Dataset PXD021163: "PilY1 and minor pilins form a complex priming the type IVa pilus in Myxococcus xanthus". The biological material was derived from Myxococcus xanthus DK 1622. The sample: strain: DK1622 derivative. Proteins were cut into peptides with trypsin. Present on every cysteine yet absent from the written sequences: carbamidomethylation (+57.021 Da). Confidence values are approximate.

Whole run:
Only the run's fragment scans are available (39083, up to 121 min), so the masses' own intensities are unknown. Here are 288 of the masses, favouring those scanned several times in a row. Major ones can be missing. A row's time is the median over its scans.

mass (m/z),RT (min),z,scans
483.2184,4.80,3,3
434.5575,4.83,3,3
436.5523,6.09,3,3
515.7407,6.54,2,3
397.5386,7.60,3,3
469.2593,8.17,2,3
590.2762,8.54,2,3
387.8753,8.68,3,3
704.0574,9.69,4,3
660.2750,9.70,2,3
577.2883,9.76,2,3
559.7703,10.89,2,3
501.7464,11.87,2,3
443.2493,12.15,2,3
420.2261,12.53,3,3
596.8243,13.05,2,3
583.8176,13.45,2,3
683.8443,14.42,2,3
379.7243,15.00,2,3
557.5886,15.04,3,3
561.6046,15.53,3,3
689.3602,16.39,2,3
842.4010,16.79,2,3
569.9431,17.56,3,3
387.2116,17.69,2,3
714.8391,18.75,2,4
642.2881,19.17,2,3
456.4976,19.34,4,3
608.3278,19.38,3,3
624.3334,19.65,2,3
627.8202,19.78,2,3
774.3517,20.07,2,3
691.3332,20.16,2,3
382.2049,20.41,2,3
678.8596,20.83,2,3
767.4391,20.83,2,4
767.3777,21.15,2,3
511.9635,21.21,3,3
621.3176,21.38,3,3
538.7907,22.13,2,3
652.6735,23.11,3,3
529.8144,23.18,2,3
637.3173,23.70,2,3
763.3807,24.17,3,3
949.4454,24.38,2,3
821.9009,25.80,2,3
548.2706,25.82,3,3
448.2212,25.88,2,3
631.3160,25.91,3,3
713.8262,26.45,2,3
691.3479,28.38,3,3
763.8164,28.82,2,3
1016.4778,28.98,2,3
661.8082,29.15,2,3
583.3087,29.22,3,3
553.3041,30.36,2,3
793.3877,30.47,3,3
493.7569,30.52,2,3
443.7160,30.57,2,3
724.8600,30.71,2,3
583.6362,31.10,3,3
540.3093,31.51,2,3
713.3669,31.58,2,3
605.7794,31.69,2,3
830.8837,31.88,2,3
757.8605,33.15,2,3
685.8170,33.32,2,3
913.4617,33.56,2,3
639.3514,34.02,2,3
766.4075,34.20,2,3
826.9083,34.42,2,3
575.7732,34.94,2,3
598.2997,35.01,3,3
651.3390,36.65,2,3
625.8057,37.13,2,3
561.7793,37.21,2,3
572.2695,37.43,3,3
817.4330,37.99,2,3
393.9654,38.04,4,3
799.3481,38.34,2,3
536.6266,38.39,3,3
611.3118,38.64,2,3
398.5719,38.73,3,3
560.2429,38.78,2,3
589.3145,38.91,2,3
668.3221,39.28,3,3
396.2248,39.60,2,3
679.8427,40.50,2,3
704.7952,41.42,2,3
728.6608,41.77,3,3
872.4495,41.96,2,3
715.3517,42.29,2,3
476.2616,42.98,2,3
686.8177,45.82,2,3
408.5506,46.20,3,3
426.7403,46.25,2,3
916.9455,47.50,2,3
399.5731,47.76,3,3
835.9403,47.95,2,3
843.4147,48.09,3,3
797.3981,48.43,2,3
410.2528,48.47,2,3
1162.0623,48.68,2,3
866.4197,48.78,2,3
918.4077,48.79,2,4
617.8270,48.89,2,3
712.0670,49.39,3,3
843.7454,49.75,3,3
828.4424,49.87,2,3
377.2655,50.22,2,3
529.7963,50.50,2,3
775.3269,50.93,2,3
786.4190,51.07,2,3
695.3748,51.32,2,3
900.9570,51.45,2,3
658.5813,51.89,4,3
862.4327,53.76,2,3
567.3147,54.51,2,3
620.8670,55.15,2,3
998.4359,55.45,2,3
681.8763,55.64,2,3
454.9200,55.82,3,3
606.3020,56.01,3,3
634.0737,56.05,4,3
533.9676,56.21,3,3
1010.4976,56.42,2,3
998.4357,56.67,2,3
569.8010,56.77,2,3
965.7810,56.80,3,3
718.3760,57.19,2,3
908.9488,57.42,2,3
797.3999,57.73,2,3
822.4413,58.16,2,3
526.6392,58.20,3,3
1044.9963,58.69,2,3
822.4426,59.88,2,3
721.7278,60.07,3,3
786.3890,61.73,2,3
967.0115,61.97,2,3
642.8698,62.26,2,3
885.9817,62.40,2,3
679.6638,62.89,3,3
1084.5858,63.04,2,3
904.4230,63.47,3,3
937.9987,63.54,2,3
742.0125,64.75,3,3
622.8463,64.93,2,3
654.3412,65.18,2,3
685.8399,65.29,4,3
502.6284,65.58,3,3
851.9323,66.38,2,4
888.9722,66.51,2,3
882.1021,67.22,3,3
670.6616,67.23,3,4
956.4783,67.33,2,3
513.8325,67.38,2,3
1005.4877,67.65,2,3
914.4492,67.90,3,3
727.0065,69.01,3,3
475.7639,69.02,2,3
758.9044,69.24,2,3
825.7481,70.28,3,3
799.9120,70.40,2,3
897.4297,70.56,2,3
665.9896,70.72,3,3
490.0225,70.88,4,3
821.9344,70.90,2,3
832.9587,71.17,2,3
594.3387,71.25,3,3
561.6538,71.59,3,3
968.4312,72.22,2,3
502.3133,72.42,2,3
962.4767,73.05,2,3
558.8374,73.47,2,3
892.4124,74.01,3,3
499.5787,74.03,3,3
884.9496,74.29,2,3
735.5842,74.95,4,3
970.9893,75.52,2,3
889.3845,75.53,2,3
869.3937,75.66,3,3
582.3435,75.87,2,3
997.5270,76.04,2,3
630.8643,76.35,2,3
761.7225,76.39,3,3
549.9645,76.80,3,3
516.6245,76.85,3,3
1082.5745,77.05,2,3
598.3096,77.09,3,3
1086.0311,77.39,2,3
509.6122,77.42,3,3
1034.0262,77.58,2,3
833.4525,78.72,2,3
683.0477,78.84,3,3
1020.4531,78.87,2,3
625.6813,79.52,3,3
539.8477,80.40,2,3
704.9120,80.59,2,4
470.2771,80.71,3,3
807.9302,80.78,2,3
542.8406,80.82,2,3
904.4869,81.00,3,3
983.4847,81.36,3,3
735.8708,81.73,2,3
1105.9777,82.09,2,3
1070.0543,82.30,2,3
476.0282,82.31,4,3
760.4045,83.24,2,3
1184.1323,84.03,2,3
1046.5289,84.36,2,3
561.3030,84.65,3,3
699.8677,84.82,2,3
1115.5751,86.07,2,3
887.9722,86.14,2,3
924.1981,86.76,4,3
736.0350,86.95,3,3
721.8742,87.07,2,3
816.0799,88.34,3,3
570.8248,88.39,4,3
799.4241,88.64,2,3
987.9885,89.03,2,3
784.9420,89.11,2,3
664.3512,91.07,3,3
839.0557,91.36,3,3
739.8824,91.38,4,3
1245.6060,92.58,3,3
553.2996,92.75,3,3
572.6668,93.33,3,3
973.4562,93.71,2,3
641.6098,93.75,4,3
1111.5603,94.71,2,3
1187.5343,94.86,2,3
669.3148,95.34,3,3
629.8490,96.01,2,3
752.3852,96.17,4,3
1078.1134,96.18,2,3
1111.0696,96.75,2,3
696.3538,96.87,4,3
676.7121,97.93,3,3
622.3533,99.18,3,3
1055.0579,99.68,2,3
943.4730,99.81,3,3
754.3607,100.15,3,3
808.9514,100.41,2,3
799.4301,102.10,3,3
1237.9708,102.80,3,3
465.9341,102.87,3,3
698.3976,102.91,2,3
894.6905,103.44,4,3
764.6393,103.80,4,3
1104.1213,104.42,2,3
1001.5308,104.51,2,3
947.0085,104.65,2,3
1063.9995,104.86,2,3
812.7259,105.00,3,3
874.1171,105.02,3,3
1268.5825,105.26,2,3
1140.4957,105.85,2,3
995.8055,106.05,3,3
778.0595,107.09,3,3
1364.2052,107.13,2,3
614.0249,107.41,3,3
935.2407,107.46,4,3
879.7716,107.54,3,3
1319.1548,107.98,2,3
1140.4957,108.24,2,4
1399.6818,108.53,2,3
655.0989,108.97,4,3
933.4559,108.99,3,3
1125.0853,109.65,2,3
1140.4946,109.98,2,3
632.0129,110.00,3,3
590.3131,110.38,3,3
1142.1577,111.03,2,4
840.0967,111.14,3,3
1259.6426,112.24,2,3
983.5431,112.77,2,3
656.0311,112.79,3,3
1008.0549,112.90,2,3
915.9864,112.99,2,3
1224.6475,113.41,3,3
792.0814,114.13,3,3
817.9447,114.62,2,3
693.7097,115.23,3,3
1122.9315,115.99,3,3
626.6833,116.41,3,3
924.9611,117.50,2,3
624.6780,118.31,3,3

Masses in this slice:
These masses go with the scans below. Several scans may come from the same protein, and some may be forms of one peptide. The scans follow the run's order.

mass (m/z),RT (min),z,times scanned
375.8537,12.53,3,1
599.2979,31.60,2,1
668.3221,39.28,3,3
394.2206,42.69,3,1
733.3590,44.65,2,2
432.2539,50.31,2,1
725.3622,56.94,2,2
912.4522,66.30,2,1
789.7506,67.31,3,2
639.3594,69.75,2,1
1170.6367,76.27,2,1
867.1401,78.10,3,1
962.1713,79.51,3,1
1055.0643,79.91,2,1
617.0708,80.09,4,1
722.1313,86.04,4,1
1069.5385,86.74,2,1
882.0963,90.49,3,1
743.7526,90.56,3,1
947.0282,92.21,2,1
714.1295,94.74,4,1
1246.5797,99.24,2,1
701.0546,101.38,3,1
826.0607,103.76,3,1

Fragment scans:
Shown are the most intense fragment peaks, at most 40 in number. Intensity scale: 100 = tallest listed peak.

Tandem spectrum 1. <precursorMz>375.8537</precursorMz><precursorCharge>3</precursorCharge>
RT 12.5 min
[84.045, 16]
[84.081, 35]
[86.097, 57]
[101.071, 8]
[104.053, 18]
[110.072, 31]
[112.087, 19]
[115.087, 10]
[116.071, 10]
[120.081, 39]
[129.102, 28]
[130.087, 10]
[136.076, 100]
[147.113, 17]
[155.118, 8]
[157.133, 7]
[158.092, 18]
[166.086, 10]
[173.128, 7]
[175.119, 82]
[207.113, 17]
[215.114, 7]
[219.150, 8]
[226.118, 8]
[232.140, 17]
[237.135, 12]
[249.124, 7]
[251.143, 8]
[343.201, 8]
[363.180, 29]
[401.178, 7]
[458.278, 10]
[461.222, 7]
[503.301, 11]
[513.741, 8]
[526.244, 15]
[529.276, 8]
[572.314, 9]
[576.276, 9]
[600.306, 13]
Candidate sequences:
1. VDRSAAYMGR	very strong
From: S-adenosylmethionine synthase (metK, Q1CY83)
Matched peaks:
[84.045, 16] "?"
[84.081, 35] "?"
[86.097, 57] "?"
[101.071, 8] "?"
[104.053, 18] "imm. M"
[110.072, 31] "?"
[112.087, 19] "imm. R-NH3"
[115.087, 10] "?"
[116.071, 10] "?"
[120.081, 39] "?"
[129.102, 28] "?"
[130.087, 10] "?"
[136.076, 100] "imm. Y"
[147.113, 17] "?"
[155.118, 8] "?"
[157.133, 7] "?"
[158.092, 18] "y1-NH3"
[166.086, 10] "?"
[173.128, 7] "?"
[175.119, 82] "y1"
[207.113, 17] "?"
[215.114, 7] "y2-NH3"
[219.150, 8] "?"
[226.118, 8] "?"
[232.140, 17] "y2"
[237.135, 12] "?"
[249.124, 7] "?"
[251.143, 8] "?"
[343.201, 8] "?"
[363.180, 29] "y3"
[401.178, 7] "?"
[458.278, 10] "?"
[461.222, 7] "?"
[503.301, 11] "?"
[513.741, 8] "y9^2+"
[526.244, 15] "y4"
[529.276, 8] "b5"
[572.314, 9] "a6"
[576.276, 9] "?"
[600.306, 13] "b6"

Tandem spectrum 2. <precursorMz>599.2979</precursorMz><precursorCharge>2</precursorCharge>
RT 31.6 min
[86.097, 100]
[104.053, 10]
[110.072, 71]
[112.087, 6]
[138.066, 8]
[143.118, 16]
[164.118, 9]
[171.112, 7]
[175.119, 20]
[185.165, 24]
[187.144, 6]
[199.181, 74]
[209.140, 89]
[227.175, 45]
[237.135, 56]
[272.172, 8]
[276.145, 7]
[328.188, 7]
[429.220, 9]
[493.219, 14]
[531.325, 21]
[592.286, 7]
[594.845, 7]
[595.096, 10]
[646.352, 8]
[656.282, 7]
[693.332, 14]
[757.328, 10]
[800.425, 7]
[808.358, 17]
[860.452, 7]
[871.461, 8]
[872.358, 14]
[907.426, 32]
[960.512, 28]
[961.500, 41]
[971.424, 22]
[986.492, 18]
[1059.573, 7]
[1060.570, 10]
Candidate sequences:
1. IIVDTYGGM[Oxidation]GR	very strong
From: S-adenosylmethionine synthase (metK, Q1CY83)
Matched peaks:
[86.097, 100] "imm. L/I"
[104.053, 10] "imm. M"
[110.072, 71] "?"
[112.087, 6] "imm. R-NH3"
[138.066, 8] "?"
[143.118, 16] "?"
[164.118, 9] "?"
[171.112, 7] "?"
[175.119, 20] "y1"
[185.165, 24] "?"
[187.144, 6] "?"
[199.181, 74] "a2"
[209.140, 89] "?"
[227.175, 45] "b2"
[237.135, 56] "?"
[272.172, 8] "?"
[276.145, 7] "?"
[328.188, 7] "internal-IVD"
[429.220, 9] "y5-CH4SO"
[493.219, 14] "y5"
[531.325, 21] "?"
[592.286, 7] "y6-CH4SO"
[594.845, 7] "?"
[595.096, 10] "?"
[646.352, 8] "?"
[656.282, 7] "y6"
[693.332, 14] "y7-CH4SO"
[757.328, 10] "y7"
[800.425, 7] "?"
[808.358, 17] "y8-CH4SO"
[860.452, 7] "?"
[871.461, 8] "?"
[872.358, 14] "y8"
[907.426, 32] "y9-CH4SO"
[960.512, 28] "?"
[961.500, 41] "?"
[971.424, 22] "y9"
[986.492, 18] "?"
[1059.573, 7] "?"
[1060.570, 10] "?"

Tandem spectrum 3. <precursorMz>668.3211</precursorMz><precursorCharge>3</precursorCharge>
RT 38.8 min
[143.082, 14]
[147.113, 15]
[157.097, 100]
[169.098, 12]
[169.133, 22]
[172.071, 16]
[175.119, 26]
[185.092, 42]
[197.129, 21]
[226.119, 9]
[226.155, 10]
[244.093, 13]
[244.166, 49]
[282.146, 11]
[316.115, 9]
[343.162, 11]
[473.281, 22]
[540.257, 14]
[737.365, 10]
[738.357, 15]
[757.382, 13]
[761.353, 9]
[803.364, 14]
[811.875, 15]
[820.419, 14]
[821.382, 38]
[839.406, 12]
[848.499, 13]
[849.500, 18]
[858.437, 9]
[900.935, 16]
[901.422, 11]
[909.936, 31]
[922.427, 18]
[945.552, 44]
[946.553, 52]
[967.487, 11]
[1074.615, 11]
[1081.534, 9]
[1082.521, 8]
Candidate sequences: no reliable match

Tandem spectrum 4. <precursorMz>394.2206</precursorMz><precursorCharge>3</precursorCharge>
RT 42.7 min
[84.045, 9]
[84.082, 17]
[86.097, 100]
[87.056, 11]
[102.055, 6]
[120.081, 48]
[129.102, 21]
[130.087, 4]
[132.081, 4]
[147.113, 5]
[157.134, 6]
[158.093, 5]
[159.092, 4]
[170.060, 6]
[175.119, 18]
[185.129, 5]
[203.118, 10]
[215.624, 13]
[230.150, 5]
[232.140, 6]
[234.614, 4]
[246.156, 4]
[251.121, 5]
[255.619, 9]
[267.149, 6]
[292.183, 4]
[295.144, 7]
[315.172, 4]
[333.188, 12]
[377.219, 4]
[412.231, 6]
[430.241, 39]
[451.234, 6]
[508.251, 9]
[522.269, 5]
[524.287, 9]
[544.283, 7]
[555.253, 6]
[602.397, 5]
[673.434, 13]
Candidate sequences:
1. TKFFINPTGR	very strong
From: S-adenosylmethionine synthase (metK, Q1CY83)
Matched peaks:
[84.045, 9] "?"
[84.082, 17] "imm. K-NH3"
[86.097, 100] "imm. L/I"
[87.056, 11] "imm. N"
[102.055, 6] "?"
[120.081, 48] "imm. F"
[129.102, 21] "?"
[130.087, 4] "?"
[132.081, 4] "?"
[147.113, 5] "?"
[157.134, 6] "?"
[158.093, 5] "y1-NH3"
[159.092, 4] "?"
[170.060, 6] "?"
[175.119, 18] "y1"
[185.129, 5] "?"
[203.118, 10] "?"
[215.624, 13] "y4^2+"
[230.150, 5] "b2"
[232.140, 6] "y2"
[234.614, 4] "?"
[246.156, 4] "?"
[251.121, 5] "?"
[255.619, 9] "?"
[267.149, 6] "internal-FF-CO"
[292.183, 4] "?"
[295.144, 7] "internal-FF"
[315.172, 4] "?"
[333.188, 12] "y3"
[377.219, 4] "b3"
[412.231, 6] "y4-H2O"
[430.241, 39] "y4"
[451.234, 6] "?"
[508.251, 9] "?"
[522.269, 5] "internal-FFIN"
[524.287, 9] "b4"
[544.283, 7] "y5"
[555.253, 6] "?"
[602.397, 5] "?"
[673.434, 13] "?"

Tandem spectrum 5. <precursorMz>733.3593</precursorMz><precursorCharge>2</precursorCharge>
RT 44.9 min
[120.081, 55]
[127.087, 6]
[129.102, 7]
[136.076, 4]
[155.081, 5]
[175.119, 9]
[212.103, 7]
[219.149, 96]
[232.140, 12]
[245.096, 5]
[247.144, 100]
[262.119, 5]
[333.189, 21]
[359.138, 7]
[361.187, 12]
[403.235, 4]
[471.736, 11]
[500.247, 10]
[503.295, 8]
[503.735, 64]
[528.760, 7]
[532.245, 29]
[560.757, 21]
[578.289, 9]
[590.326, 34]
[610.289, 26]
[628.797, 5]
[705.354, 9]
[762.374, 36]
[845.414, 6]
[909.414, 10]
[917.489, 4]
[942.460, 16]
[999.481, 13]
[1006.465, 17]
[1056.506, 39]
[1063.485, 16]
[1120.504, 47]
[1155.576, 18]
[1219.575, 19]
Candidate sequences:
1. FVVGGPM[Oxidation]GDSGLTGR	very strong
From: S-adenosylmethionine synthase (metK, Q1CY83)
Matched peaks:
[120.081, 55] "imm. F"
[127.087, 6] "internal-GP-CO"
[129.102, 7] "?"
[136.076, 4] "?"
[155.081, 5] "internal-GP"
[175.119, 9] "y1"
[212.103, 7] "internal-GGP"
[219.149, 96] "a2"
[232.140, 12] "y2"
[245.096, 5] "internal-PM[Oxidation]"
[247.144, 100] "b2"
[262.119, 5] "?"
[333.189, 21] "y3"
[359.138, 7] "internal-GGPM[Oxidation]"
[361.187, 12] "?"
[403.235, 4] "b4"
[471.736, 11] "y10-CH4SO^2+"
[500.247, 10] "y11-CH4SO^2+"
[503.295, 8] "y5"
[503.735, 64] "y10^2+"
[528.760, 7] "y12-CH4SO^2+"
[532.245, 29] "y11^2+"
[560.757, 21] "y12^2+"
[578.289, 9] "y13-CH4SO^2+"
[590.326, 34] "y6"
[610.289, 26] "y13^2+"
[628.797, 5] "?"
[705.354, 9] "y7"
[762.374, 36] "y8"
[845.414, 6] "y9-CH4SO"
[909.414, 10] "y9"
[917.489, 4] "?"
[942.460, 16] "y10-CH4SO"
[999.481, 13] "y11-CH4SO"
[1006.465, 17] "y10"
[1056.506, 39] "y12-CH4SO"
[1063.485, 16] "y11"
[1120.504, 47] "y12"
[1155.576, 18] "y13-CH4SO"
[1219.575, 19] "y13"

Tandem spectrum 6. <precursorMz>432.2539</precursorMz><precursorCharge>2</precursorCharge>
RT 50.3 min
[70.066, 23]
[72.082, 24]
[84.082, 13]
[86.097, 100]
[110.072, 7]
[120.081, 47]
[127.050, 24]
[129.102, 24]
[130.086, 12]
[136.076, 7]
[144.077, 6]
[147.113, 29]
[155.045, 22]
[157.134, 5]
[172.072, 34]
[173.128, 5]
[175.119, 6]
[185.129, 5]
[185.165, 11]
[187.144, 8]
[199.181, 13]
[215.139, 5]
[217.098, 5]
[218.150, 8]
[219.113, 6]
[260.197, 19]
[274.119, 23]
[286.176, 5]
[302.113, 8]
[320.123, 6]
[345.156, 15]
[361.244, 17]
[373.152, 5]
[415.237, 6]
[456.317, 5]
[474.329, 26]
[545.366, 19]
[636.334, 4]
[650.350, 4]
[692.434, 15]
Candidate sequences:
1. GNFALTLK	very strong
From: Uncharacterized protein (MXAN_0339, Q1DFG0)
Matched peaks:
[70.066, 23] "?"
[72.082, 24] "?"
[84.082, 13] "imm. K-NH3"
[86.097, 100] "imm. L/I"
[110.072, 7] "?"
[120.081, 47] "imm. F"
[127.050, 24] "?"
[129.102, 24] "y1-H2O"
[130.086, 12] "y1-NH3"
[136.076, 7] "?"
[144.077, 6] "a2"
[147.113, 29] "y1"
[155.045, 22] "b2-NH3"
[157.134, 5] "internal-AL-CO"
[172.072, 34] "b2"
[173.128, 5] "?"
[175.119, 6] "?"
[185.129, 5] "internal-AL"
[185.165, 11] "?"
[187.144, 8] "internal-LT-CO"
[199.181, 13] "?"
[215.139, 5] "internal-LT"
[217.098, 5] "?"
[218.150, 8] "?"
[219.113, 6] "internal-FA"
[260.197, 19] "y2"
[274.119, 23] "?"
[286.176, 5] "internal-ALT"
[302.113, 8] "b3-NH3"
[320.123, 6] "?"
[345.156, 15] "?"
[361.244, 17] "y3"
[373.152, 5] "b4-NH3"
[415.237, 6] "?"
[456.317, 5] "y4-H2O"
[474.329, 26] "y4"
[545.366, 19] "y5"
[636.334, 4] "?"
[650.350, 4] "?"
[692.434, 15] "y6"

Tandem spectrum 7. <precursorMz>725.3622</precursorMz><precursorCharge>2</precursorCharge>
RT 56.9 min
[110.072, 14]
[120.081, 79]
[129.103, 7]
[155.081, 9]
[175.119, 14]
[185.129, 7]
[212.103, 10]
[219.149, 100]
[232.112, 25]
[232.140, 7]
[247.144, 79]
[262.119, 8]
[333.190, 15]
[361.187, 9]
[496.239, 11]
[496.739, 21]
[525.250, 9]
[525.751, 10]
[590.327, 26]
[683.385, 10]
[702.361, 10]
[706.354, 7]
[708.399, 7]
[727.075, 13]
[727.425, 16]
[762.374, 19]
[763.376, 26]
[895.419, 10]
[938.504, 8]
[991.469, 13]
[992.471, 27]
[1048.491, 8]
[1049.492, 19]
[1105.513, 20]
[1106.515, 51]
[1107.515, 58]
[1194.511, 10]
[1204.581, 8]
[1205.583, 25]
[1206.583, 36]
Against scan 5, the neutral mass is about 15.99 Da lighter. Recurring here: scan 5's b2, y1, y2, y3, y6 and y8.
Candidate sequences:
1. FVVGGPMGDSGLTGR	strong
From: S-adenosylmethionine synthase (metK, Q1CY83)
Matched peaks:
[110.072, 14] "?"
[120.081, 79] "imm. F"
[129.103, 7] "?"
[155.081, 9] "?"
[175.119, 14] "y1"
[185.129, 7] "?"
[212.103, 10] "internal-GGP"
[219.149, 100] "a2"
[232.112, 25] "?"
[232.140, 7] "y2"
[247.144, 79] "b2"
[262.119, 8] "?"
[333.190, 15] "y3"
[361.187, 9] "?"
[496.239, 11] "?"
[496.739, 21] "?"
[525.250, 9] "?"
[525.751, 10] "?"
[590.327, 26] "y6"
[683.385, 10] "?"
[702.361, 10] "?"
[706.354, 7] "?"
[708.399, 7] "?"
[727.075, 13] "?"
[727.425, 16] "?"
[762.374, 19] "y8"
[763.376, 26] "?"
[895.419, 10] "?"
[938.504, 8] "?"
[991.469, 13] "?"
[992.471, 27] "?"
[1048.491, 8] "?"
[1049.492, 19] "?"
[1105.513, 20] "?"
[1106.515, 51] "?"
[1107.515, 58] "?"
[1194.511, 10] "?"
[1204.581, 8] "?"
[1205.583, 25] "?"
[1206.583, 36] "?"

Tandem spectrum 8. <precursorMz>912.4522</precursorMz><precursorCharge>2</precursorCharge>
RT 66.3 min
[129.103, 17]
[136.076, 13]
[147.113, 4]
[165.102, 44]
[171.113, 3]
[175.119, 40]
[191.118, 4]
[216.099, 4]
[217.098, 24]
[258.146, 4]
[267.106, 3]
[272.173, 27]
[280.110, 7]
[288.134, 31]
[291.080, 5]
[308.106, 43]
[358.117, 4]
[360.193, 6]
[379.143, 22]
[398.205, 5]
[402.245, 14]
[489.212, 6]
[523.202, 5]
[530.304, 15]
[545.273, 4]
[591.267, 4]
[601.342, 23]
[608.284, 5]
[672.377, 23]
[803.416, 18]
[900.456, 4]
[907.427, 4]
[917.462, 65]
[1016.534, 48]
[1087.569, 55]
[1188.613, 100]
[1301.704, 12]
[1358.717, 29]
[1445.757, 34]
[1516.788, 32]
Candidate sequences:
1. FCASGLTAVNMAAQQVR	very strong
From: Acetyl-CoA acetyltransferase family protein (MXAN_6988, Q1CWX1)
Matched peaks:
[129.103, 17] "?"
[136.076, 13] "?"
[147.113, 4] "?"
[165.102, 44] "?"
[171.113, 3] "internal-GL"
[175.119, 40] "y1"
[191.118, 4] "?"
[216.099, 4] "internal-ASG"
[217.098, 24] "?"
[258.146, 4] "internal-SGL"
[267.106, 3] "?"
[272.173, 27] "?"
[280.110, 7] "a2"
[288.134, 31] "?"
[291.080, 5] "?"
[308.106, 43] "b2"
[358.117, 4] "?"
[360.193, 6] "?"
[379.143, 22] "b3"
[398.205, 5] "?"
[402.245, 14] "y3"
[489.212, 6] "?"
[523.202, 5] "b5"
[530.304, 15] "y4"
[545.273, 4] "?"
[591.267, 4] "?"
[601.342, 23] "y5"
[608.284, 5] "?"
[672.377, 23] "y6"
[803.416, 18] "y7"
[900.456, 4] "?"
[907.427, 4] "b9"
[917.462, 65] "y8"
[1016.534, 48] "y9"
[1087.569, 55] "y10"
[1188.613, 100] "y11"
[1301.704, 12] "y12"
[1358.717, 29] "y13"
[1445.757, 34] "y14"
[1516.788, 32] "y15"

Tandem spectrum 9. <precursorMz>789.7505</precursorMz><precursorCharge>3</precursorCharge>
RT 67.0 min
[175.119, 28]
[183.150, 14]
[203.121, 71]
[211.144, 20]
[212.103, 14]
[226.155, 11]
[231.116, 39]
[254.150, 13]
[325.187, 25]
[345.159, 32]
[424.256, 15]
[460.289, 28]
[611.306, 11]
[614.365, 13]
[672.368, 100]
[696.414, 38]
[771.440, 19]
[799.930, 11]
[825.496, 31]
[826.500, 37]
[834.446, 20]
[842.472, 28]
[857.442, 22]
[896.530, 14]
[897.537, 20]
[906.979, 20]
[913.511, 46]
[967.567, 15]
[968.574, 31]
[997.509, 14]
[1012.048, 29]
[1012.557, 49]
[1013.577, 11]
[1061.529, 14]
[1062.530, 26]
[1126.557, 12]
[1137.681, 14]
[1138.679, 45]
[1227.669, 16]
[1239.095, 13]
Candidate sequences: none found

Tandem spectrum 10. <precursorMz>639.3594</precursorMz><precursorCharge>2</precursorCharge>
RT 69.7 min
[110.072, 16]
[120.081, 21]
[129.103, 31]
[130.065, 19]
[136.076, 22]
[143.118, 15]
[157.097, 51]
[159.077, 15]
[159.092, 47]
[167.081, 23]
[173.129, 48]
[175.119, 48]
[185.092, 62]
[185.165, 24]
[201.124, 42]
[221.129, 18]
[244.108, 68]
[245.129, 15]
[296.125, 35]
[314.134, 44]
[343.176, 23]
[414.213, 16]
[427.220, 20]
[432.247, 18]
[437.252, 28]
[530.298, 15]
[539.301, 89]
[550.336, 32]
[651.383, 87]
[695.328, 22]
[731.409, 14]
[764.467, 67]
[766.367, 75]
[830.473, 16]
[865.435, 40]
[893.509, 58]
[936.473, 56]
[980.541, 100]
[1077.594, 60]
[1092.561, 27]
Candidate sequences:
1. LSPSELTIYVR	moderate
2. LSPSELTLYVR	very weak
Leucine and isoleucine cannot be told apart here.
From: Uncharacterized protein (MXAN_0339, Q1DFG0)
Matched peaks (top candidate):
[110.072, 16] "?"
[120.081, 21] "?"
[129.103, 31] "?"
[130.065, 19] "?"
[136.076, 22] "imm. Y"
[143.118, 15] "?"
[157.097, 51] "internal-SP-CO"
[159.077, 15] "?"
[159.092, 47] "?"
[167.081, 23] "internal-SP-H2O"
[173.129, 48] "a2"
[175.119, 48] "y1"
[185.092, 62] "internal-SP"
[185.165, 24] "?"
[201.124, 42] "b2"
[221.129, 18] "?"
[244.108, 68] "?"
[245.129, 15] "?"
[296.125, 35] "internal-PSE-H2O"
[314.134, 44] "internal-PSE"
[343.176, 23] "?"
[414.213, 16] "?"
[427.220, 20] "internal-PSEL"
[432.247, 18] "?"
[437.252, 28] "y3"
[530.298, 15] "y9-H2O^2+"
[539.301, 89] "y9^2+"
[550.336, 32] "y4"
[651.383, 87] "y5"
[695.328, 22] "?"
[731.409, 14] "?"
[764.467, 67] "y6"
[766.367, 75] "?"
[830.473, 16] "?"
[865.435, 40] "?"
[893.509, 58] "y7"
[936.473, 56] "?"
[980.541, 100] "y8"
[1077.594, 60] "y9"
[1092.561, 27] "?"
Probably co-isolated: WGVAVACAFAAR, 2+, precursor 639.83. Ions: b2 244.108, b3 343.176, b4 414.213, y6 695.328, y7 766.367, y8 865.435, y9 936.473, y11 1092.561

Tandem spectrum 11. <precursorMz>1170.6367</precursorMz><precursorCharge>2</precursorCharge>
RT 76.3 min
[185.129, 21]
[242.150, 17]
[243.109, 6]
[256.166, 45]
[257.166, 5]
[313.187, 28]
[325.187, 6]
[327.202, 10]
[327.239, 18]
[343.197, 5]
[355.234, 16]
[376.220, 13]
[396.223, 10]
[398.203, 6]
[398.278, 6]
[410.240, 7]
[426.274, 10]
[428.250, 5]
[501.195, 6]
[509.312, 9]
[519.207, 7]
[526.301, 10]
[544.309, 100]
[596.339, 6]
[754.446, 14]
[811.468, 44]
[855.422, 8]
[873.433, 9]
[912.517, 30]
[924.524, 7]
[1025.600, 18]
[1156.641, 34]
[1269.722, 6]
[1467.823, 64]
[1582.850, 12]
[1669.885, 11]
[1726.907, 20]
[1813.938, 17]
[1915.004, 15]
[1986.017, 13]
Candidate sequences:
1. IAAVATSGSDPTIMLTGPIPATQK	strong
From: Acetyl-CoA acetyltransferase family protein (MXAN_6988, Q1CWX1)
Matched peaks:
[185.129, 21] "b2"
[242.150, 17] "internal-AAV"
[243.109, 6] "?"
[256.166, 45] "b3"
[257.166, 5] "?"
[313.187, 28] "internal-AAVA"
[325.187, 6] "?"
[327.202, 10] "?"
[327.239, 18] "a4"
[343.197, 5] "internal-AVAT"
[355.234, 16] "b4"
[376.220, 13] "y3"
[396.223, 10] "?"
[398.203, 6] "internal-PATQ"
[398.278, 6] "a5"
[410.240, 7] "?"
[426.274, 10] "b5"
[428.250, 5] "?"
[501.195, 6] "?"
[509.312, 9] "b6-H2O"
[519.207, 7] "?"
[526.301, 10] "y5-H2O"
[544.309, 100] "y5"
[596.339, 6] "b7-H2O"
[754.446, 14] "y7"
[811.468, 44] "y8"
[855.422, 8] "b10-H2O"
[873.433, 9] "b10"
[912.517, 30] "y9"
[924.524, 7] "?"
[1025.600, 18] "y10"
[1156.641, 34] "y11"
[1269.722, 6] "y12"
[1467.823, 64] "y14"
[1582.850, 12] "y15"
[1669.885, 11] "y16"
[1726.907, 20] "y17"
[1813.938, 17] "y18"
[1915.004, 15] "?"
[1986.017, 13] "y20"

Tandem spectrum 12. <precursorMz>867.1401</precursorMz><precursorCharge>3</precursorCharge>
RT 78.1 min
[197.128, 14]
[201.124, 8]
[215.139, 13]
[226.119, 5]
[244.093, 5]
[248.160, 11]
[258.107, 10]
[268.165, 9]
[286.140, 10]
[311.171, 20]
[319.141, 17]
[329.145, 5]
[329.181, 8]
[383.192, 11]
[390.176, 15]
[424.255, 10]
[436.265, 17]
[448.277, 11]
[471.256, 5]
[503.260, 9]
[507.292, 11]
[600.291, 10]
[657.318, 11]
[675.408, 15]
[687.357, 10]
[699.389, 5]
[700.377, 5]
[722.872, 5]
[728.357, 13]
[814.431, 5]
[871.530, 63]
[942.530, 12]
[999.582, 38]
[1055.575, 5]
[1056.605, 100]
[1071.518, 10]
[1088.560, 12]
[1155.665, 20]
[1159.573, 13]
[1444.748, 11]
Candidate sequences:
1. GNFALTLKDGAVEGAVGGAPVNLTVTK	strong
From: Uncharacterized protein (MXAN_0339, Q1DFG0)
Matched peaks:
[197.128, 14] "internal-PV"
[201.124, 8] "internal-TV"
[215.139, 13] "internal-LT"
[226.119, 5] "internal-GAP"
[244.093, 5] "internal-DGA"
[248.160, 11] "y2"
[258.107, 10] "internal-EGA"
[268.165, 9] "internal-APV"
[286.140, 10] "internal-VEG"
[311.171, 20] "internal-PVN"
[319.141, 17] "b3"
[329.145, 5] "?"
[329.181, 8] "internal-NLT"
[383.192, 11] "?"
[390.176, 15] "b4"
[424.255, 10] "internal-PVNL"
[436.265, 17] "y8^2+"
[448.277, 11] "y4"
[471.256, 5] "?"
[503.260, 9] "b5"
[507.292, 11] "?"
[600.291, 10] "?"
[657.318, 11] "?"
[675.408, 15] "y6"
[687.357, 10] "b14^2+"
[699.389, 5] "b7-H2O"
[700.377, 5] "?"
[722.872, 5] "b15^2+"
[728.357, 13] "?"
[814.431, 5] "?"
[871.530, 63] "y8"
[942.530, 12] "?"
[999.582, 38] "y10"
[1055.575, 5] "?"
[1056.605, 100] "y11"
[1071.518, 10] "?"
[1088.560, 12] "b11"
[1155.665, 20] "y12"
[1159.573, 13] "?"
[1444.748, 11] "b15"

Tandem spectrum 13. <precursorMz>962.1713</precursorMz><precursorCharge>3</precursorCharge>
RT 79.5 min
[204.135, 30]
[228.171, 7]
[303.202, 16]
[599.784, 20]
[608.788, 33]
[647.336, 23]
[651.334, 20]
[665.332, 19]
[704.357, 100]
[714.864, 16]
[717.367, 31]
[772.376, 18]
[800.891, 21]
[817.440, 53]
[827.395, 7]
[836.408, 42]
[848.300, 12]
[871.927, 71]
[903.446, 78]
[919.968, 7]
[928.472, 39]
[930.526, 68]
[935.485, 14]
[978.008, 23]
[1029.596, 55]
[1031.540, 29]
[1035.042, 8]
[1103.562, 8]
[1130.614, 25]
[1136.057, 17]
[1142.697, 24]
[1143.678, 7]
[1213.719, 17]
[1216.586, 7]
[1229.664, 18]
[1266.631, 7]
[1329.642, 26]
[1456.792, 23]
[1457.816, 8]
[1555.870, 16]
Candidate sequences:
1. IEHVHTPGNSSGIVDGAALVLIGSEQVGK	strong
From: Acetyl-CoA acetyltransferase family protein (MXAN_6988, Q1CWX1)
Matched peaks:
[204.135, 30] "y2"
[228.171, 7] "?"
[303.202, 16] "y3"
[599.784, 20] "b12-H2O^2+"
[608.788, 33] "b12^2+"
[647.336, 23] "y6"
[651.334, 20] "?"
[665.332, 19] "b13^2+"
[704.357, 100] "y7"
[714.864, 16] "b14^2+"
[717.367, 31] "b6"
[772.376, 18] "b15^2+"
[800.891, 21] "b16^2+"
[817.440, 53] "y8"
[827.395, 7] "b17-H2O^2+"
[836.408, 42] "b17^2+"
[848.300, 12] "?"
[871.927, 71] "b18^2+"
[903.446, 78] "?"
[919.968, 7] "b19-NH3^2+"
[928.472, 39] "b19^2+"
[930.526, 68] "y9"
[935.485, 14] "?"
[978.008, 23] "b20^2+"
[1029.596, 55] "y10"
[1031.540, 29] "?"
[1035.042, 8] "?"
[1103.562, 8] "?"
[1130.614, 25] "?"
[1136.057, 17] "?"
[1142.697, 24] "?"
[1143.678, 7] "?"
[1213.719, 17] "y12"
[1216.586, 7] "b12"
[1229.664, 18] "?"
[1266.631, 7] "?"
[1329.642, 26] "b13"
[1456.792, 23] "y15"
[1457.816, 8] "?"
[1555.870, 16] "y16"

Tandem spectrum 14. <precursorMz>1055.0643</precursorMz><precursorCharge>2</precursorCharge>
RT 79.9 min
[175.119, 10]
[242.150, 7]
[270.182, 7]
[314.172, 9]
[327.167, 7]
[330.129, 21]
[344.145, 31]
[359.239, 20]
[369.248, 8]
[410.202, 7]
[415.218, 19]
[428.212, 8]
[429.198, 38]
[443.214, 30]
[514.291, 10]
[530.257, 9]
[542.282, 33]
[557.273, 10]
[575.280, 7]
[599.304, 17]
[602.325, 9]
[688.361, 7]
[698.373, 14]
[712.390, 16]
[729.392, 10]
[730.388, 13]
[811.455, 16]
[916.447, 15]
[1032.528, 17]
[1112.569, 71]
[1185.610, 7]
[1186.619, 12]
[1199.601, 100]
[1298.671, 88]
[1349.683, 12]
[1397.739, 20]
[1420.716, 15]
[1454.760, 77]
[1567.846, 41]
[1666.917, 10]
Candidate sequences:
1. IDDVVLGVVSPVGEQGADIAR	very strong
From: Acetyl-CoA acetyltransferase family protein (MXAN_6988, Q1CWX1)
Matched peaks:
[175.119, 10] "y1"
[242.150, 7] "?"
[270.182, 7] "internal-VLG"
[314.172, 9] "internal-DVV"
[327.167, 7] "?"
[330.129, 21] "internal-DDV"
[344.145, 31] "b3"
[359.239, 20] "y3"
[369.248, 8] "internal-VVLG"
[410.202, 7] "?"
[415.218, 19] "a4"
[428.212, 8] "?"
[429.198, 38] "internal-DDVV"
[443.214, 30] "b4"
[514.291, 10] "a5"
[530.257, 9] "?"
[542.282, 33] "b5"
[557.273, 10] "?"
[575.280, 7] "?"
[599.304, 17] "?"
[602.325, 9] "y6"
[688.361, 7] "?"
[698.373, 14] "?"
[712.390, 16] "b7"
[729.392, 10] "?"
[730.388, 13] "y7"
[811.455, 16] "b8"
[916.447, 15] "y9"
[1032.528, 17] "?"
[1112.569, 71] "y11"
[1185.610, 7] "?"
[1186.619, 12] "?"
[1199.601, 100] "y12"
[1298.671, 88] "y13"
[1349.683, 12] "?"
[1397.739, 20] "y14"
[1420.716, 15] "?"
[1454.760, 77] "y15"
[1567.846, 41] "y16"
[1666.917, 10] "y17"

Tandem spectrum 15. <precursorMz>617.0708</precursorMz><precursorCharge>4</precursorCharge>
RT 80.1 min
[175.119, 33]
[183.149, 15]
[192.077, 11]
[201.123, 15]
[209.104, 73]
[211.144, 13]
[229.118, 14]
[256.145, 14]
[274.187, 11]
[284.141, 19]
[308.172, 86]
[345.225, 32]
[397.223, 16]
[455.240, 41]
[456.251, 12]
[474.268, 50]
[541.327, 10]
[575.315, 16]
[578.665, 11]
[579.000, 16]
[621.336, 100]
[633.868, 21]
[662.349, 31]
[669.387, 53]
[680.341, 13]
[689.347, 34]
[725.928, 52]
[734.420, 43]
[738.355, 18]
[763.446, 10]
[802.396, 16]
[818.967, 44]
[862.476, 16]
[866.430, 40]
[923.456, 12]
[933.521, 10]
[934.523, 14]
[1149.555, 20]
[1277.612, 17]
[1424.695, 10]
Candidate sequences:
1. AHVFPADLGRPESPEQLFEAVR	very strong
From: Oxidoreductase, short chain dehydrogenase/reductase family (MXAN_0923, Q1DDT9)
Matched peaks:
[175.119, 33] "y1"
[183.149, 15] "?"
[192.077, 11] "?"
[201.123, 15] "internal-DL-CO"
[209.104, 73] "b2"
[211.144, 13] "?"
[229.118, 14] "internal-DL"
[256.145, 14] "?"
[274.187, 11] "y2"
[284.141, 19] "?"
[308.172, 86] "b3"
[345.225, 32] "y3"
[397.223, 16] "?"
[455.240, 41] "b4"
[456.251, 12] "?"
[474.268, 50] "y4"
[541.327, 10] "?"
[575.315, 16] "?"
[578.665, 11] "?"
[579.000, 16] "?"
[621.336, 100] "y5"
[633.868, 21] "?"
[662.349, 31] "?"
[669.387, 53] "?"
[680.341, 13] "b13-H2O^2+"
[689.347, 34] "b13^2+"
[725.928, 52] "?"
[734.420, 43] "y6"
[738.355, 18] "b7"
[763.446, 10] "?"
[802.396, 16] "b15^2+"
[818.967, 44] "?"
[862.476, 16] "y7"
[866.430, 40] "b16^2+"
[923.456, 12] "?"
[933.521, 10] "?"
[934.523, 14] "?"
[1149.555, 20] "?"
[1277.612, 17] "?"
[1424.695, 10] "?"

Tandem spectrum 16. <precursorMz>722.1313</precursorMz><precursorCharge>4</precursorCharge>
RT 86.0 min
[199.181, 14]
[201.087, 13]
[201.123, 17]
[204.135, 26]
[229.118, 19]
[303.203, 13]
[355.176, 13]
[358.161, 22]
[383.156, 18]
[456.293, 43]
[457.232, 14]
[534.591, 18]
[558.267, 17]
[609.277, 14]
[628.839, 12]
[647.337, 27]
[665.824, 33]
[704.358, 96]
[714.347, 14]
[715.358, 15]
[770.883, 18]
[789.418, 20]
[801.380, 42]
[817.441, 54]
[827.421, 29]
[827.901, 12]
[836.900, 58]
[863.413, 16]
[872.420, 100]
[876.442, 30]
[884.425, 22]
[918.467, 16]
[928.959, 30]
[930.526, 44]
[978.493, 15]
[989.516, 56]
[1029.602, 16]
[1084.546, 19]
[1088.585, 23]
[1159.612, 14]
Against scan 13, the neutral mass is about 1.00 Da heavier. Shared peaks include that scan's y2, y3, y6, y7, y8, y9 and y10. Shifted by that mass, divided by the ion's charge: scan 13's b12^2+ to 609.277, b13^2+ to 665.824, b14^2+ to 715.358, b16^2+ to 801.380, b17^2+ to 836.900.
Candidate sequences:
1. IEHVHTPGN[Deamidated]SSGIVDGAALVLIGSEQVGK	strong
From: Acetyl-CoA acetyltransferase family protein (MXAN_6988, Q1CWX1)
Matched peaks:
[199.181, 14] "?"
[201.087, 13] "?"
[201.123, 17] "?"
[204.135, 26] "y2"
[229.118, 19] "?"
[303.203, 13] "y3"
[355.176, 13] "?"
[358.161, 22] "?"
[383.156, 18] "?"
[456.293, 43] "?"
[457.232, 14] "?"
[534.591, 18] "b16^3+"
[558.267, 17] "b17^3+"
[609.277, 14] "b12^2+"
[628.839, 12] "?"
[647.337, 27] "y6"
[665.824, 33] "b13^2+"
[704.358, 96] "y7"
[714.347, 14] "?"
[715.358, 15] "b14^2+"
[770.883, 18] "?"
[789.418, 20] "?"
[801.380, 42] "b16^2+"
[817.441, 54] "y8"
[827.421, 29] "?"
[827.901, 12] "b17-H2O^2+"
[836.900, 58] "b17^2+"
[863.413, 16] "b18-H2O^2+"
[872.420, 100] "b18^2+"
[876.442, 30] "?"
[884.425, 22] "?"
[918.467, 16] "?"
[928.959, 30] "b19^2+"
[930.526, 44] "y9"
[978.493, 15] "b20^2+"
[989.516, 56] "?"
[1029.602, 16] "y10"
[1084.546, 19] "?"
[1088.585, 23] "?"
[1159.612, 14] "?"

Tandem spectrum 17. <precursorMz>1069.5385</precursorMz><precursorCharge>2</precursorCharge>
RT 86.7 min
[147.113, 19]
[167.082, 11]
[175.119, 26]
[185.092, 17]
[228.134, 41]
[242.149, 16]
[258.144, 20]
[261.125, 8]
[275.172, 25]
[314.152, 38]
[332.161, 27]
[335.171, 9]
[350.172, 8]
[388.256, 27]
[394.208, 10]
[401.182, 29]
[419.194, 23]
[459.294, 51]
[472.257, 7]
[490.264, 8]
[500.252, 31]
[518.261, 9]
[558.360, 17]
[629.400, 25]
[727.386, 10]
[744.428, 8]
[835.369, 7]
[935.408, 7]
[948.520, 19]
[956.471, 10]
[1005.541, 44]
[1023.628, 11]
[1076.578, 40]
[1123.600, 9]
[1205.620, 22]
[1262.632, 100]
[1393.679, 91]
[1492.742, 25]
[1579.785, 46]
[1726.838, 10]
Candidate sequences:
1. LNPSFSVMGEAGGFDAVALQK	very strong
From: Acetyl-CoA acetyltransferase family protein (MXAN_6988, Q1CWX1)
Matched peaks:
[147.113, 19] "y1"
[167.082, 11] "internal-PS-H2O"
[175.119, 26] "?"
[185.092, 17] "internal-PS"
[228.134, 41] "b2"
[242.149, 16] "internal-LQ"
[258.144, 20] "y2-NH3"
[261.125, 8] "?"
[275.172, 25] "y2"
[314.152, 38] "internal-PSF-H2O"
[332.161, 27] "internal-PSF"
[335.171, 9] "?"
[350.172, 8] "?"
[388.256, 27] "y3"
[394.208, 10] "b4-H2O"
[401.182, 29] "?"
[419.194, 23] "internal-PSFS"
[459.294, 51] "y4"
[472.257, 7] "?"
[490.264, 8] "?"
[500.252, 31] "?"
[518.261, 9] "internal-PSFSV"
[558.360, 17] "y5"
[629.400, 25] "y6"
[727.386, 10] "b7-H2O"
[744.428, 8] "y7"
[835.369, 7] "?"
[935.408, 7] "?"
[948.520, 19] "y9"
[956.471, 10] "?"
[1005.541, 44] "y10"
[1023.628, 11] "?"
[1076.578, 40] "y11"
[1123.600, 9] "?"
[1205.620, 22] "y12"
[1262.632, 100] "y13"
[1393.679, 91] "y14"
[1492.742, 25] "y15"
[1579.785, 46] "y16"
[1726.838, 10] "y17"

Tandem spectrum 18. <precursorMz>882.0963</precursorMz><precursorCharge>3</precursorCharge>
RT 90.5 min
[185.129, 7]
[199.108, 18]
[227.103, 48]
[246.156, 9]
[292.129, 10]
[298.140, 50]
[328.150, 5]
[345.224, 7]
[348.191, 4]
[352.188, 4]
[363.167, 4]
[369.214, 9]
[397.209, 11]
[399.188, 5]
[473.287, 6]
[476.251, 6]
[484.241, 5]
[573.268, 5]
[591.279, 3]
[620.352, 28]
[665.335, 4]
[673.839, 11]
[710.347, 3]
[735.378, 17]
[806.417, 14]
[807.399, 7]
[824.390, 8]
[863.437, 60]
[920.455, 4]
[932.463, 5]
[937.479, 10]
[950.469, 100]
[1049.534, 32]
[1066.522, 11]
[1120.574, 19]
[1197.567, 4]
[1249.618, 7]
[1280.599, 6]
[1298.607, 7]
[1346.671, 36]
Candidate sequences:
1. IAYQSFNLEMTPEAVSGADFQVAR	very strong
From: Uncharacterized protein (MXAN_0339, Q1DFG0)
Matched peaks:
[185.129, 7] "b2"
[199.108, 18] "internal-TP"
[227.103, 48] "internal-PE"
[246.156, 9] "y2"
[292.129, 10] "internal-YQ"
[298.140, 50] "internal-PEA"
[328.150, 5] "internal-TPE"
[345.224, 7] "y3"
[348.191, 4] "b3"
[352.188, 4] "?"
[363.167, 4] "internal-AYQ"
[369.214, 9] "?"
[397.209, 11] "internal-PEAV"
[399.188, 5] "internal-TPEA"
[473.287, 6] "y4"
[476.251, 6] "b4"
[484.241, 5] "internal-PEAVS"
[573.268, 5] "?"
[591.279, 3] "?"
[620.352, 28] "y5"
[665.335, 4] "?"
[673.839, 11] "y13^2+"
[710.347, 3] "b6"
[735.378, 17] "y6"
[806.417, 14] "y7"
[807.399, 7] "?"
[824.390, 8] "b7"
[863.437, 60] "y8"
[920.455, 4] "b8-NH3"
[932.463, 5] "y9-H2O"
[937.479, 10] "b8"
[950.469, 100] "y9"
[1049.534, 32] "y10"
[1066.522, 11] "b9"
[1120.574, 19] "y11"
[1197.567, 4] "b10"
[1249.618, 7] "y12"
[1280.599, 6] "b11-H2O"
[1298.607, 7] "b11"
[1346.671, 36] "y13"

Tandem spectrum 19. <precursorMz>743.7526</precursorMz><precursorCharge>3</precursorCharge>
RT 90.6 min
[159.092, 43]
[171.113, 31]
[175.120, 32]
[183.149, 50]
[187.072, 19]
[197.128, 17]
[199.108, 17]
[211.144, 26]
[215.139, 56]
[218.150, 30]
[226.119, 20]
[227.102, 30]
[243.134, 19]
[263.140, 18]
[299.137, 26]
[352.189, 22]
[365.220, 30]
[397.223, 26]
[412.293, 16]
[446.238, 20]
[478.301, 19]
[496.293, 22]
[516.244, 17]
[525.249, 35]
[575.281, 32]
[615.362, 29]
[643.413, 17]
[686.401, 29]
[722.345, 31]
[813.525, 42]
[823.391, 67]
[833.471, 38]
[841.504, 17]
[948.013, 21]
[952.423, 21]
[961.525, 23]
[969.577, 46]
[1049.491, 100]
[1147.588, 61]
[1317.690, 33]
Candidate sequences:
1. KVALITGASAGLGEQFAHLFAK	very strong
From: Oxidoreductase, short chain dehydrogenase/reductase family (MXAN_0923, Q1DDT9)
Matched peaks:
[159.092, 43] "?"
[171.113, 31] "?"
[175.120, 32] "?"
[183.149, 50] "?"
[187.072, 19] "?"
[197.128, 17] "?"
[199.108, 17] "?"
[211.144, 26] "b2-NH3"
[215.139, 56] "?"
[218.150, 30] "y2"
[226.119, 20] "?"
[227.102, 30] "?"
[243.134, 19] "?"
[263.140, 18] "?"
[299.137, 26] "?"
[352.189, 22] "?"
[365.220, 30] "y3"
[397.223, 26] "?"
[412.293, 16] "b4"
[446.238, 20] "?"
[478.301, 19] "y4"
[496.293, 22] "?"
[516.244, 17] "?"
[525.249, 35] "?"
[575.281, 32] "?"
[615.362, 29] "y5"
[643.413, 17] "?"
[686.401, 29] "y6"
[722.345, 31] "?"
[813.525, 42] "a9"
[823.391, 67] "?"
[833.471, 38] "y7"
[841.504, 17] "b9"
[948.013, 21] "?"
[952.423, 21] "?"
[961.525, 23] "y8"
[969.577, 46] "b11"
[1049.491, 100] "?"
[1147.588, 61] "y10"
[1317.690, 33] "y12"

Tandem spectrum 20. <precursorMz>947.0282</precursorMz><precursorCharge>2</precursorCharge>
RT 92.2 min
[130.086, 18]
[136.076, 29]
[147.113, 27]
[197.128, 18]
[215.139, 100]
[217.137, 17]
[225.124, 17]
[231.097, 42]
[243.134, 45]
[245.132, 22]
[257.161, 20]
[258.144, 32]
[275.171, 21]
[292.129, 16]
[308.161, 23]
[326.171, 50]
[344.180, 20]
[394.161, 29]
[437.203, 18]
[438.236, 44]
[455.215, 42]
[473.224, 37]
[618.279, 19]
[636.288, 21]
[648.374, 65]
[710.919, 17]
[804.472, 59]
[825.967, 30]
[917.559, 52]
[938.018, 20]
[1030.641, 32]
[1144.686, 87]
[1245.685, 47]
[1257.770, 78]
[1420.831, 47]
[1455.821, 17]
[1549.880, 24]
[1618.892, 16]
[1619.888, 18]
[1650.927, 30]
Candidate sequences:
1. EITEYLNLLRPIYQK	very strong
From: S-adenosylmethionine synthase (metK, Q1CY83)
Matched peaks:
[130.086, 18] "y1-NH3"
[136.076, 29] "imm. Y"
[147.113, 27] "y1"
[197.128, 18] "?"
[215.139, 100] "a2"
[217.137, 17] "?"
[225.124, 17] "b2-H2O"
[231.097, 42] "internal-TE"
[243.134, 45] "b2"
[245.132, 22] "?"
[257.161, 20] "y2-H2O"
[258.144, 32] "y2-NH3"
[275.171, 21] "y2"
[292.129, 16] "internal-YQ"
[308.161, 23] "?"
[326.171, 50] "b3-H2O"
[344.180, 20] "b3"
[394.161, 29] "internal-TEY"
[437.203, 18] "?"
[438.236, 44] "y3"
[455.215, 42] "b4-H2O"
[473.224, 37] "b4"
[618.279, 19] "b5-H2O"
[636.288, 21] "b5"
[648.374, 65] "y5"
[710.919, 17] "y11^2+"
[804.472, 59] "y6"
[825.967, 30] "y13^2+"
[917.559, 52] "y7"
[938.018, 20] "parent-H2O^2+"
[1030.641, 32] "y8"
[1144.686, 87] "y9"
[1245.685, 47] "b10"
[1257.770, 78] "y10"
[1420.831, 47] "y11"
[1455.821, 17] "b12"
[1549.880, 24] "y12"
[1618.892, 16] "b13"
[1619.888, 18] "b13 isotope"
[1650.927, 30] "y13"

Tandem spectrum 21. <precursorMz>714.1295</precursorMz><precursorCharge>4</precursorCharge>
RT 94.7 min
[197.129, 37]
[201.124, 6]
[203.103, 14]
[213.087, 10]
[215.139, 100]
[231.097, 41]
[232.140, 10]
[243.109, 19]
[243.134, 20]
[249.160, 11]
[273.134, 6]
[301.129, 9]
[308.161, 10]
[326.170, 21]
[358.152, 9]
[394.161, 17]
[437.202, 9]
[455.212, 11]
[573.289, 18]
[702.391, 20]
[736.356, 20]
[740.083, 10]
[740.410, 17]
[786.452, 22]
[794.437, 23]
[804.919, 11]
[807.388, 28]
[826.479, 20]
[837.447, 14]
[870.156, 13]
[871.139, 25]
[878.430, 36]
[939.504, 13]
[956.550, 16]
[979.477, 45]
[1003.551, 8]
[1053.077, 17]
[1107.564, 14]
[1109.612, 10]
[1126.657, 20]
Candidate sequences:
1. EITEYLNLLRPIYQKTAAYGHFGR	very strong
From: S-adenosylmethionine synthase (metK, Q1CY83)
Matched peaks:
[197.129, 37] "?"
[201.124, 6] "?"
[203.103, 14] "internal-TE-CO"
[213.087, 10] "internal-TE-H2O"
[215.139, 100] "a2"
[231.097, 41] "internal-TE"
[232.140, 10] "y2"
[243.109, 19] "?"
[243.134, 20] "b2"
[249.160, 11] "?"
[273.134, 6] "?"
[301.129, 9] "?"
[308.161, 10] "?"
[326.170, 21] "b3-H2O"
[358.152, 9] "internal-YGH"
[394.161, 17] "internal-TEY"
[437.202, 9] "?"
[455.212, 11] "b4-H2O"
[573.289, 18] "y5"
[702.391, 20] "y18^3+"
[736.356, 20] "y6"
[740.083, 10] "y19^3+"
[740.410, 17] "?"
[786.452, 22] "?"
[794.437, 23] "y20^3+"
[804.919, 11] "y14^2+"
[807.388, 28] "y7"
[826.479, 20] "?"
[837.447, 14] "y21^3+"
[870.156, 13] "?"
[871.139, 25] "y22^3+"
[878.430, 36] "y8"
[939.504, 13] "y16^2+"
[956.550, 16] "?"
[979.477, 45] "y9"
[1003.551, 8] "?"
[1053.077, 17] "y18^2+"
[1107.564, 14] "y10"
[1109.612, 10] "y19^2+"
[1126.657, 20] "?"

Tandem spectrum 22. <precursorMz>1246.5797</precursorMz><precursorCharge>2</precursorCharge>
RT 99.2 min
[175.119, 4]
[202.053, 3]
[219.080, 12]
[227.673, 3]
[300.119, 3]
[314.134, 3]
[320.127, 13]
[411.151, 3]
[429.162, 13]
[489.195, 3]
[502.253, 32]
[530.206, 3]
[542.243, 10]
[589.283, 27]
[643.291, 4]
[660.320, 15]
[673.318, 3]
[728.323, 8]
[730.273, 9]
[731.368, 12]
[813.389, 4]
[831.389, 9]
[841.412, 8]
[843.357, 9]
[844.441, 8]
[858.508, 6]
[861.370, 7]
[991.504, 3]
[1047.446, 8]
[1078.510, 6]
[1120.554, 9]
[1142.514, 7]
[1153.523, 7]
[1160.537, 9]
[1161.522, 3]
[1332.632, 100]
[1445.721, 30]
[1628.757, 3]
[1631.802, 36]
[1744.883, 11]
Candidate sequences:
1. AM[Oxidation]TPDSEIWLPDEFLAASPEEK	very strong
From: Uncharacterized protein (MXAN_0339, Q1DFG0)
Matched peaks:
[175.119, 4] "?"
[202.053, 3] "?"
[219.080, 12] "b2"
[227.673, 3] "?"
[300.119, 3] "internal-PDS"
[314.134, 3] "internal-TPD"
[320.127, 13] "b3"
[411.151, 3] "?"
[429.162, 13] "internal-PDSE"
[489.195, 3] "internal-PDEF"
[502.253, 32] "y4"
[530.206, 3] "?"
[542.243, 10] "internal-PDSEI"
[589.283, 27] "y5"
[643.291, 4] "y6-NH3"
[660.320, 15] "y6"
[673.318, 3] "internal-PDEFLA"
[728.323, 8] "internal-PDSEIW"
[730.273, 9] "b7-H2O"
[731.368, 12] "?"
[813.389, 4] "?"
[831.389, 9] "?"
[841.412, 8] "?"
[843.357, 9] "b8-H2O"
[844.441, 8] "y8"
[858.508, 6] "?"
[861.370, 7] "b8"
[991.504, 3] "y9"
[1047.446, 8] "b9"
[1078.510, 6] "y19-NH3^2+"
[1120.554, 9] "y10"
[1142.514, 7] "b10-H2O"
[1153.523, 7] "?"
[1160.537, 9] "b10"
[1161.522, 3] "?"
[1332.632, 100] "y12"
[1445.721, 30] "y13"
[1628.757, 3] "?"
[1631.802, 36] "y14"
[1744.883, 11] "y15"

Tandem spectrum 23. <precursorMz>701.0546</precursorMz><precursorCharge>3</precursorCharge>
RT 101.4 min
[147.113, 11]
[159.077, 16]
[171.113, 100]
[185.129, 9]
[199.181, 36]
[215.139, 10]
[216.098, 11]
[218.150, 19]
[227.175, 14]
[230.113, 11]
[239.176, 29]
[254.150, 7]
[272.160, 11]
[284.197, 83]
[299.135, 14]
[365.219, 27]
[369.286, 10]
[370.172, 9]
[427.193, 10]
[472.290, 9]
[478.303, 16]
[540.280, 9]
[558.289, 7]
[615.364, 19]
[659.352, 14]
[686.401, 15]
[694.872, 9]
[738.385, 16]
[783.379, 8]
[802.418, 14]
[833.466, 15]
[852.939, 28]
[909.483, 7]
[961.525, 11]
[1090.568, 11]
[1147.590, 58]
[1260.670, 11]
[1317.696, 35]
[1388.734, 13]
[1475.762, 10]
Against scan 19, this peptide measures about 128.09 Da lighter. Recurring here: that scan's y3, y4, y5, y6, y7, y8, y10 and y12. Shifted by that mass: that scan's b4 to 284.197 (b3 here).
Candidate sequences:
1. VALITGASAGLGEQFAHLFAK	very strong
From: Oxidoreductase, short chain dehydrogenase/reductase family (MXAN_0923, Q1DDT9)
Matched peaks:
[147.113, 11] "y1"
[159.077, 16] "internal-TG"
[171.113, 100] "b2"
[185.129, 9] "internal-AL"
[199.181, 36] "internal-LI-CO"
[215.139, 10] "internal-IT"
[216.098, 11] "internal-GAS"
[218.150, 19] "y2"
[227.175, 14] "internal-LI"
[230.113, 11] "internal-TGA"
[239.176, 29] "?"
[254.150, 7] "internal-ITG-H2O"
[272.160, 11] "internal-ITG"
[284.197, 83] "b3"
[299.135, 14] "?"
[365.219, 27] "y3"
[369.286, 10] "?"
[370.172, 9] "?"
[427.193, 10] "?"
[472.290, 9] "?"
[478.303, 16] "y4"
[540.280, 9] "?"
[558.289, 7] "?"
[615.364, 19] "y5"
[659.352, 14] "y12^2+"
[686.401, 15] "y6"
[694.872, 9] "y13^2+"
[738.385, 16] "y14^2+"
[783.379, 8] "?"
[802.418, 14] "y16^2+"
[833.466, 15] "y7"
[852.939, 28] "y17^2+"
[909.483, 7] "y18^2+"
[961.525, 11] "y8"
[1090.568, 11] "y9"
[1147.590, 58] "y10"
[1260.670, 11] "y11"
[1317.696, 35] "y12"
[1388.734, 13] "y13"
[1475.762, 10] "y14"

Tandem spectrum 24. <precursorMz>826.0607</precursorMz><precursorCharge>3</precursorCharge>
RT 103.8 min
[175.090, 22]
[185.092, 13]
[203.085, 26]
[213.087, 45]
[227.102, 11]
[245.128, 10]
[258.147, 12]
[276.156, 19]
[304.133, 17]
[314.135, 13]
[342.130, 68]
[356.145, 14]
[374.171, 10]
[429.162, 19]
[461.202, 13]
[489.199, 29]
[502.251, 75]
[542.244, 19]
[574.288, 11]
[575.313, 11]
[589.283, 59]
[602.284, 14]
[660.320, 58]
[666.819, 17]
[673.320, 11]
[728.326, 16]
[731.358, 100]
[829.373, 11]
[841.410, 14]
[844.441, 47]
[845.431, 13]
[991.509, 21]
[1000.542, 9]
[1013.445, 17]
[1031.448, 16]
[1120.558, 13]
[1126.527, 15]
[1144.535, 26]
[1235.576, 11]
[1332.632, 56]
Against scan 22, this peptide measures about 15.98 Da lighter. Recurring here: scan 22's y4, y5, y6, y8, y9, y10 and y12. Moved by the same mass: that scan's b9 to 1031.448, b10 to 1144.535.
Candidate sequences:
1. AMTPDSEIWLPDEFLAASPEEK	very strong
From: Uncharacterized protein (MXAN_0339, Q1DFG0)
Matched peaks:
[175.090, 22] "a2"
[185.092, 13] "internal-SP"
[203.085, 26] "b2"
[213.087, 45] "internal-PD"
[227.102, 11] "internal-PE"
[245.128, 10] "?"
[258.147, 12] "y2-H2O"
[276.156, 19] "y2"
[304.133, 17] "b3"
[314.135, 13] "internal-TPD"
[342.130, 68] "internal-PDE"
[356.145, 14] "internal-PEE"
[374.171, 10] "?"
[429.162, 19] "internal-PDSE"
[461.202, 13] "?"
[489.199, 29] "internal-PDEF"
[502.251, 75] "y4"
[542.244, 19] "internal-PDSEI"
[574.288, 11] "?"
[575.313, 11] "?"
[589.283, 59] "y5"
[602.284, 14] "internal-PDEFL"
[660.320, 58] "y6"
[666.819, 17] "y12^2+"
[673.320, 11] "internal-PDEFLA"
[728.326, 16] "internal-PDSEIW"
[731.358, 100] "y7"
[829.373, 11] "?"
[841.410, 14] "?"
[844.441, 47] "y8"
[845.431, 13] "?"
[991.509, 21] "y9"
[1000.542, 9] "?"
[1013.445, 17] "b9-H2O"
[1031.448, 16] "b9"
[1120.558, 13] "y10"
[1126.527, 15] "b10-H2O"
[1144.535, 26] "b10"
[1235.576, 11] "y11"
[1332.632, 56] "y12"

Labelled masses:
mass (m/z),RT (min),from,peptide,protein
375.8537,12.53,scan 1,VDRSAAYMGR,metK
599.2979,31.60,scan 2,IIVDTYGGM[Oxidation]GR,metK
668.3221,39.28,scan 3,not assigned,-
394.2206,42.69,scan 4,TKFFINPTGR,metK
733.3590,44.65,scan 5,FVVGGPM[Oxidation]GDSGLTGR,metK
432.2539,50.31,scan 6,GNFALTLK,Uncharacterized protein (Q1DFG0)
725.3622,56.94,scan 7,FVVGGPMGDSGLTGR,metK
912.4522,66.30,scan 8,FCASGLTAVNMAAQQVR,Acetyl-CoA acetyltransferase family protein (Q1CWX1)
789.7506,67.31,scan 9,not assigned,-
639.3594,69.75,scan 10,LSPSELTIYVR (I or L uncertain),Uncharacterized protein (Q1DFG0)
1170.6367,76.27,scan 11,IAAVATSGSDPTIMLTGPIPATQK,Acetyl-CoA acetyltransferase family protein (Q1CWX1)
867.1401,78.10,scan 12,GNFALTLKDGAVEGAVGGAPVNLTVTK,Uncharacterized protein (Q1DFG0)
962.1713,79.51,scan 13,IEHVHTPGNSSGIVDGAALVLIGSEQVGK,Acetyl-CoA acetyltransferase family protein (Q1CWX1)
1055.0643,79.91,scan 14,IDDVVLGVVSPVGEQGADIAR,Acetyl-CoA acetyltransferase family protein (Q1CWX1)
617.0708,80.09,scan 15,AHVFPADLGRPESPEQLFEAVR,"Oxidoreductase, short chain dehydrogenase/reductase family (Q1DDT9)"
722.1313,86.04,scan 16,IEHVHTPGN[Deamidated]SSGIVDGAALVLIGSEQVGK,Acetyl-CoA acetyltransferase family protein (Q1CWX1)
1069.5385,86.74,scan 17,LNPSFSVMGEAGGFDAVALQK,Acetyl-CoA acetyltransferase family protein (Q1CWX1)
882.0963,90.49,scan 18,IAYQSFNLEMTPEAVSGADFQVAR,Uncharacterized protein (Q1DFG0)
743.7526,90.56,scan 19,KVALITGASAGLGEQFAHLFAK,"Oxidoreductase, short chain dehydrogenase/reductase family (Q1DDT9)"
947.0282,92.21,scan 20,EITEYLNLLRPIYQK,metK
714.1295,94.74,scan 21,EITEYLNLLRPIYQKTAAYGHFGR,metK
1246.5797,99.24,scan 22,AM[Oxidation]TPDSEIWLPDEFLAASPEEK,Uncharacterized protein (Q1DFG0)
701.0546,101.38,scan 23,VALITGASAGLGEQFAHLFAK,"Oxidoreductase, short chain dehydrogenase/reductase family (Q1DDT9)"
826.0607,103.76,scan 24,AMTPDSEIWLPDEFLAASPEEK,Uncharacterized protein (Q1DFG0)

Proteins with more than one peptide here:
- Scans 1, 2, 4, 5, 7, 20 and 21: 6 peptides of S-adenosylmethionine synthase (metK, Q1CY83). These scans cover residues 219-243, 245-255, 269-278 and 338-361 of its 396 residues.
- Scans 6, 10, 12, 18, 22 and 24: 5 peptides of Uncharacterized protein (MXAN_0339, Q1DFG0). These scans cover residues 37-60, 72-98, 118-128 and 152-173 of its 181 residues.
- Scans 8, 11, 13, 14, 16 and 17: 5 peptides of Acetyl-CoA acetyltransferase family protein (MXAN_6988, Q1CWX1). These scans cover residues 51-71, 91-107, 221-241, 248-276 and 286-309 of its 403 residues.
- Scans 15, 19 and 23: 3 peptides of Oxidoreductase, short chain dehydrogenase/reductase family (MXAN_0923, Q1DDT9). These scans cover residues 4-25 and 55-76 of its 260 residues.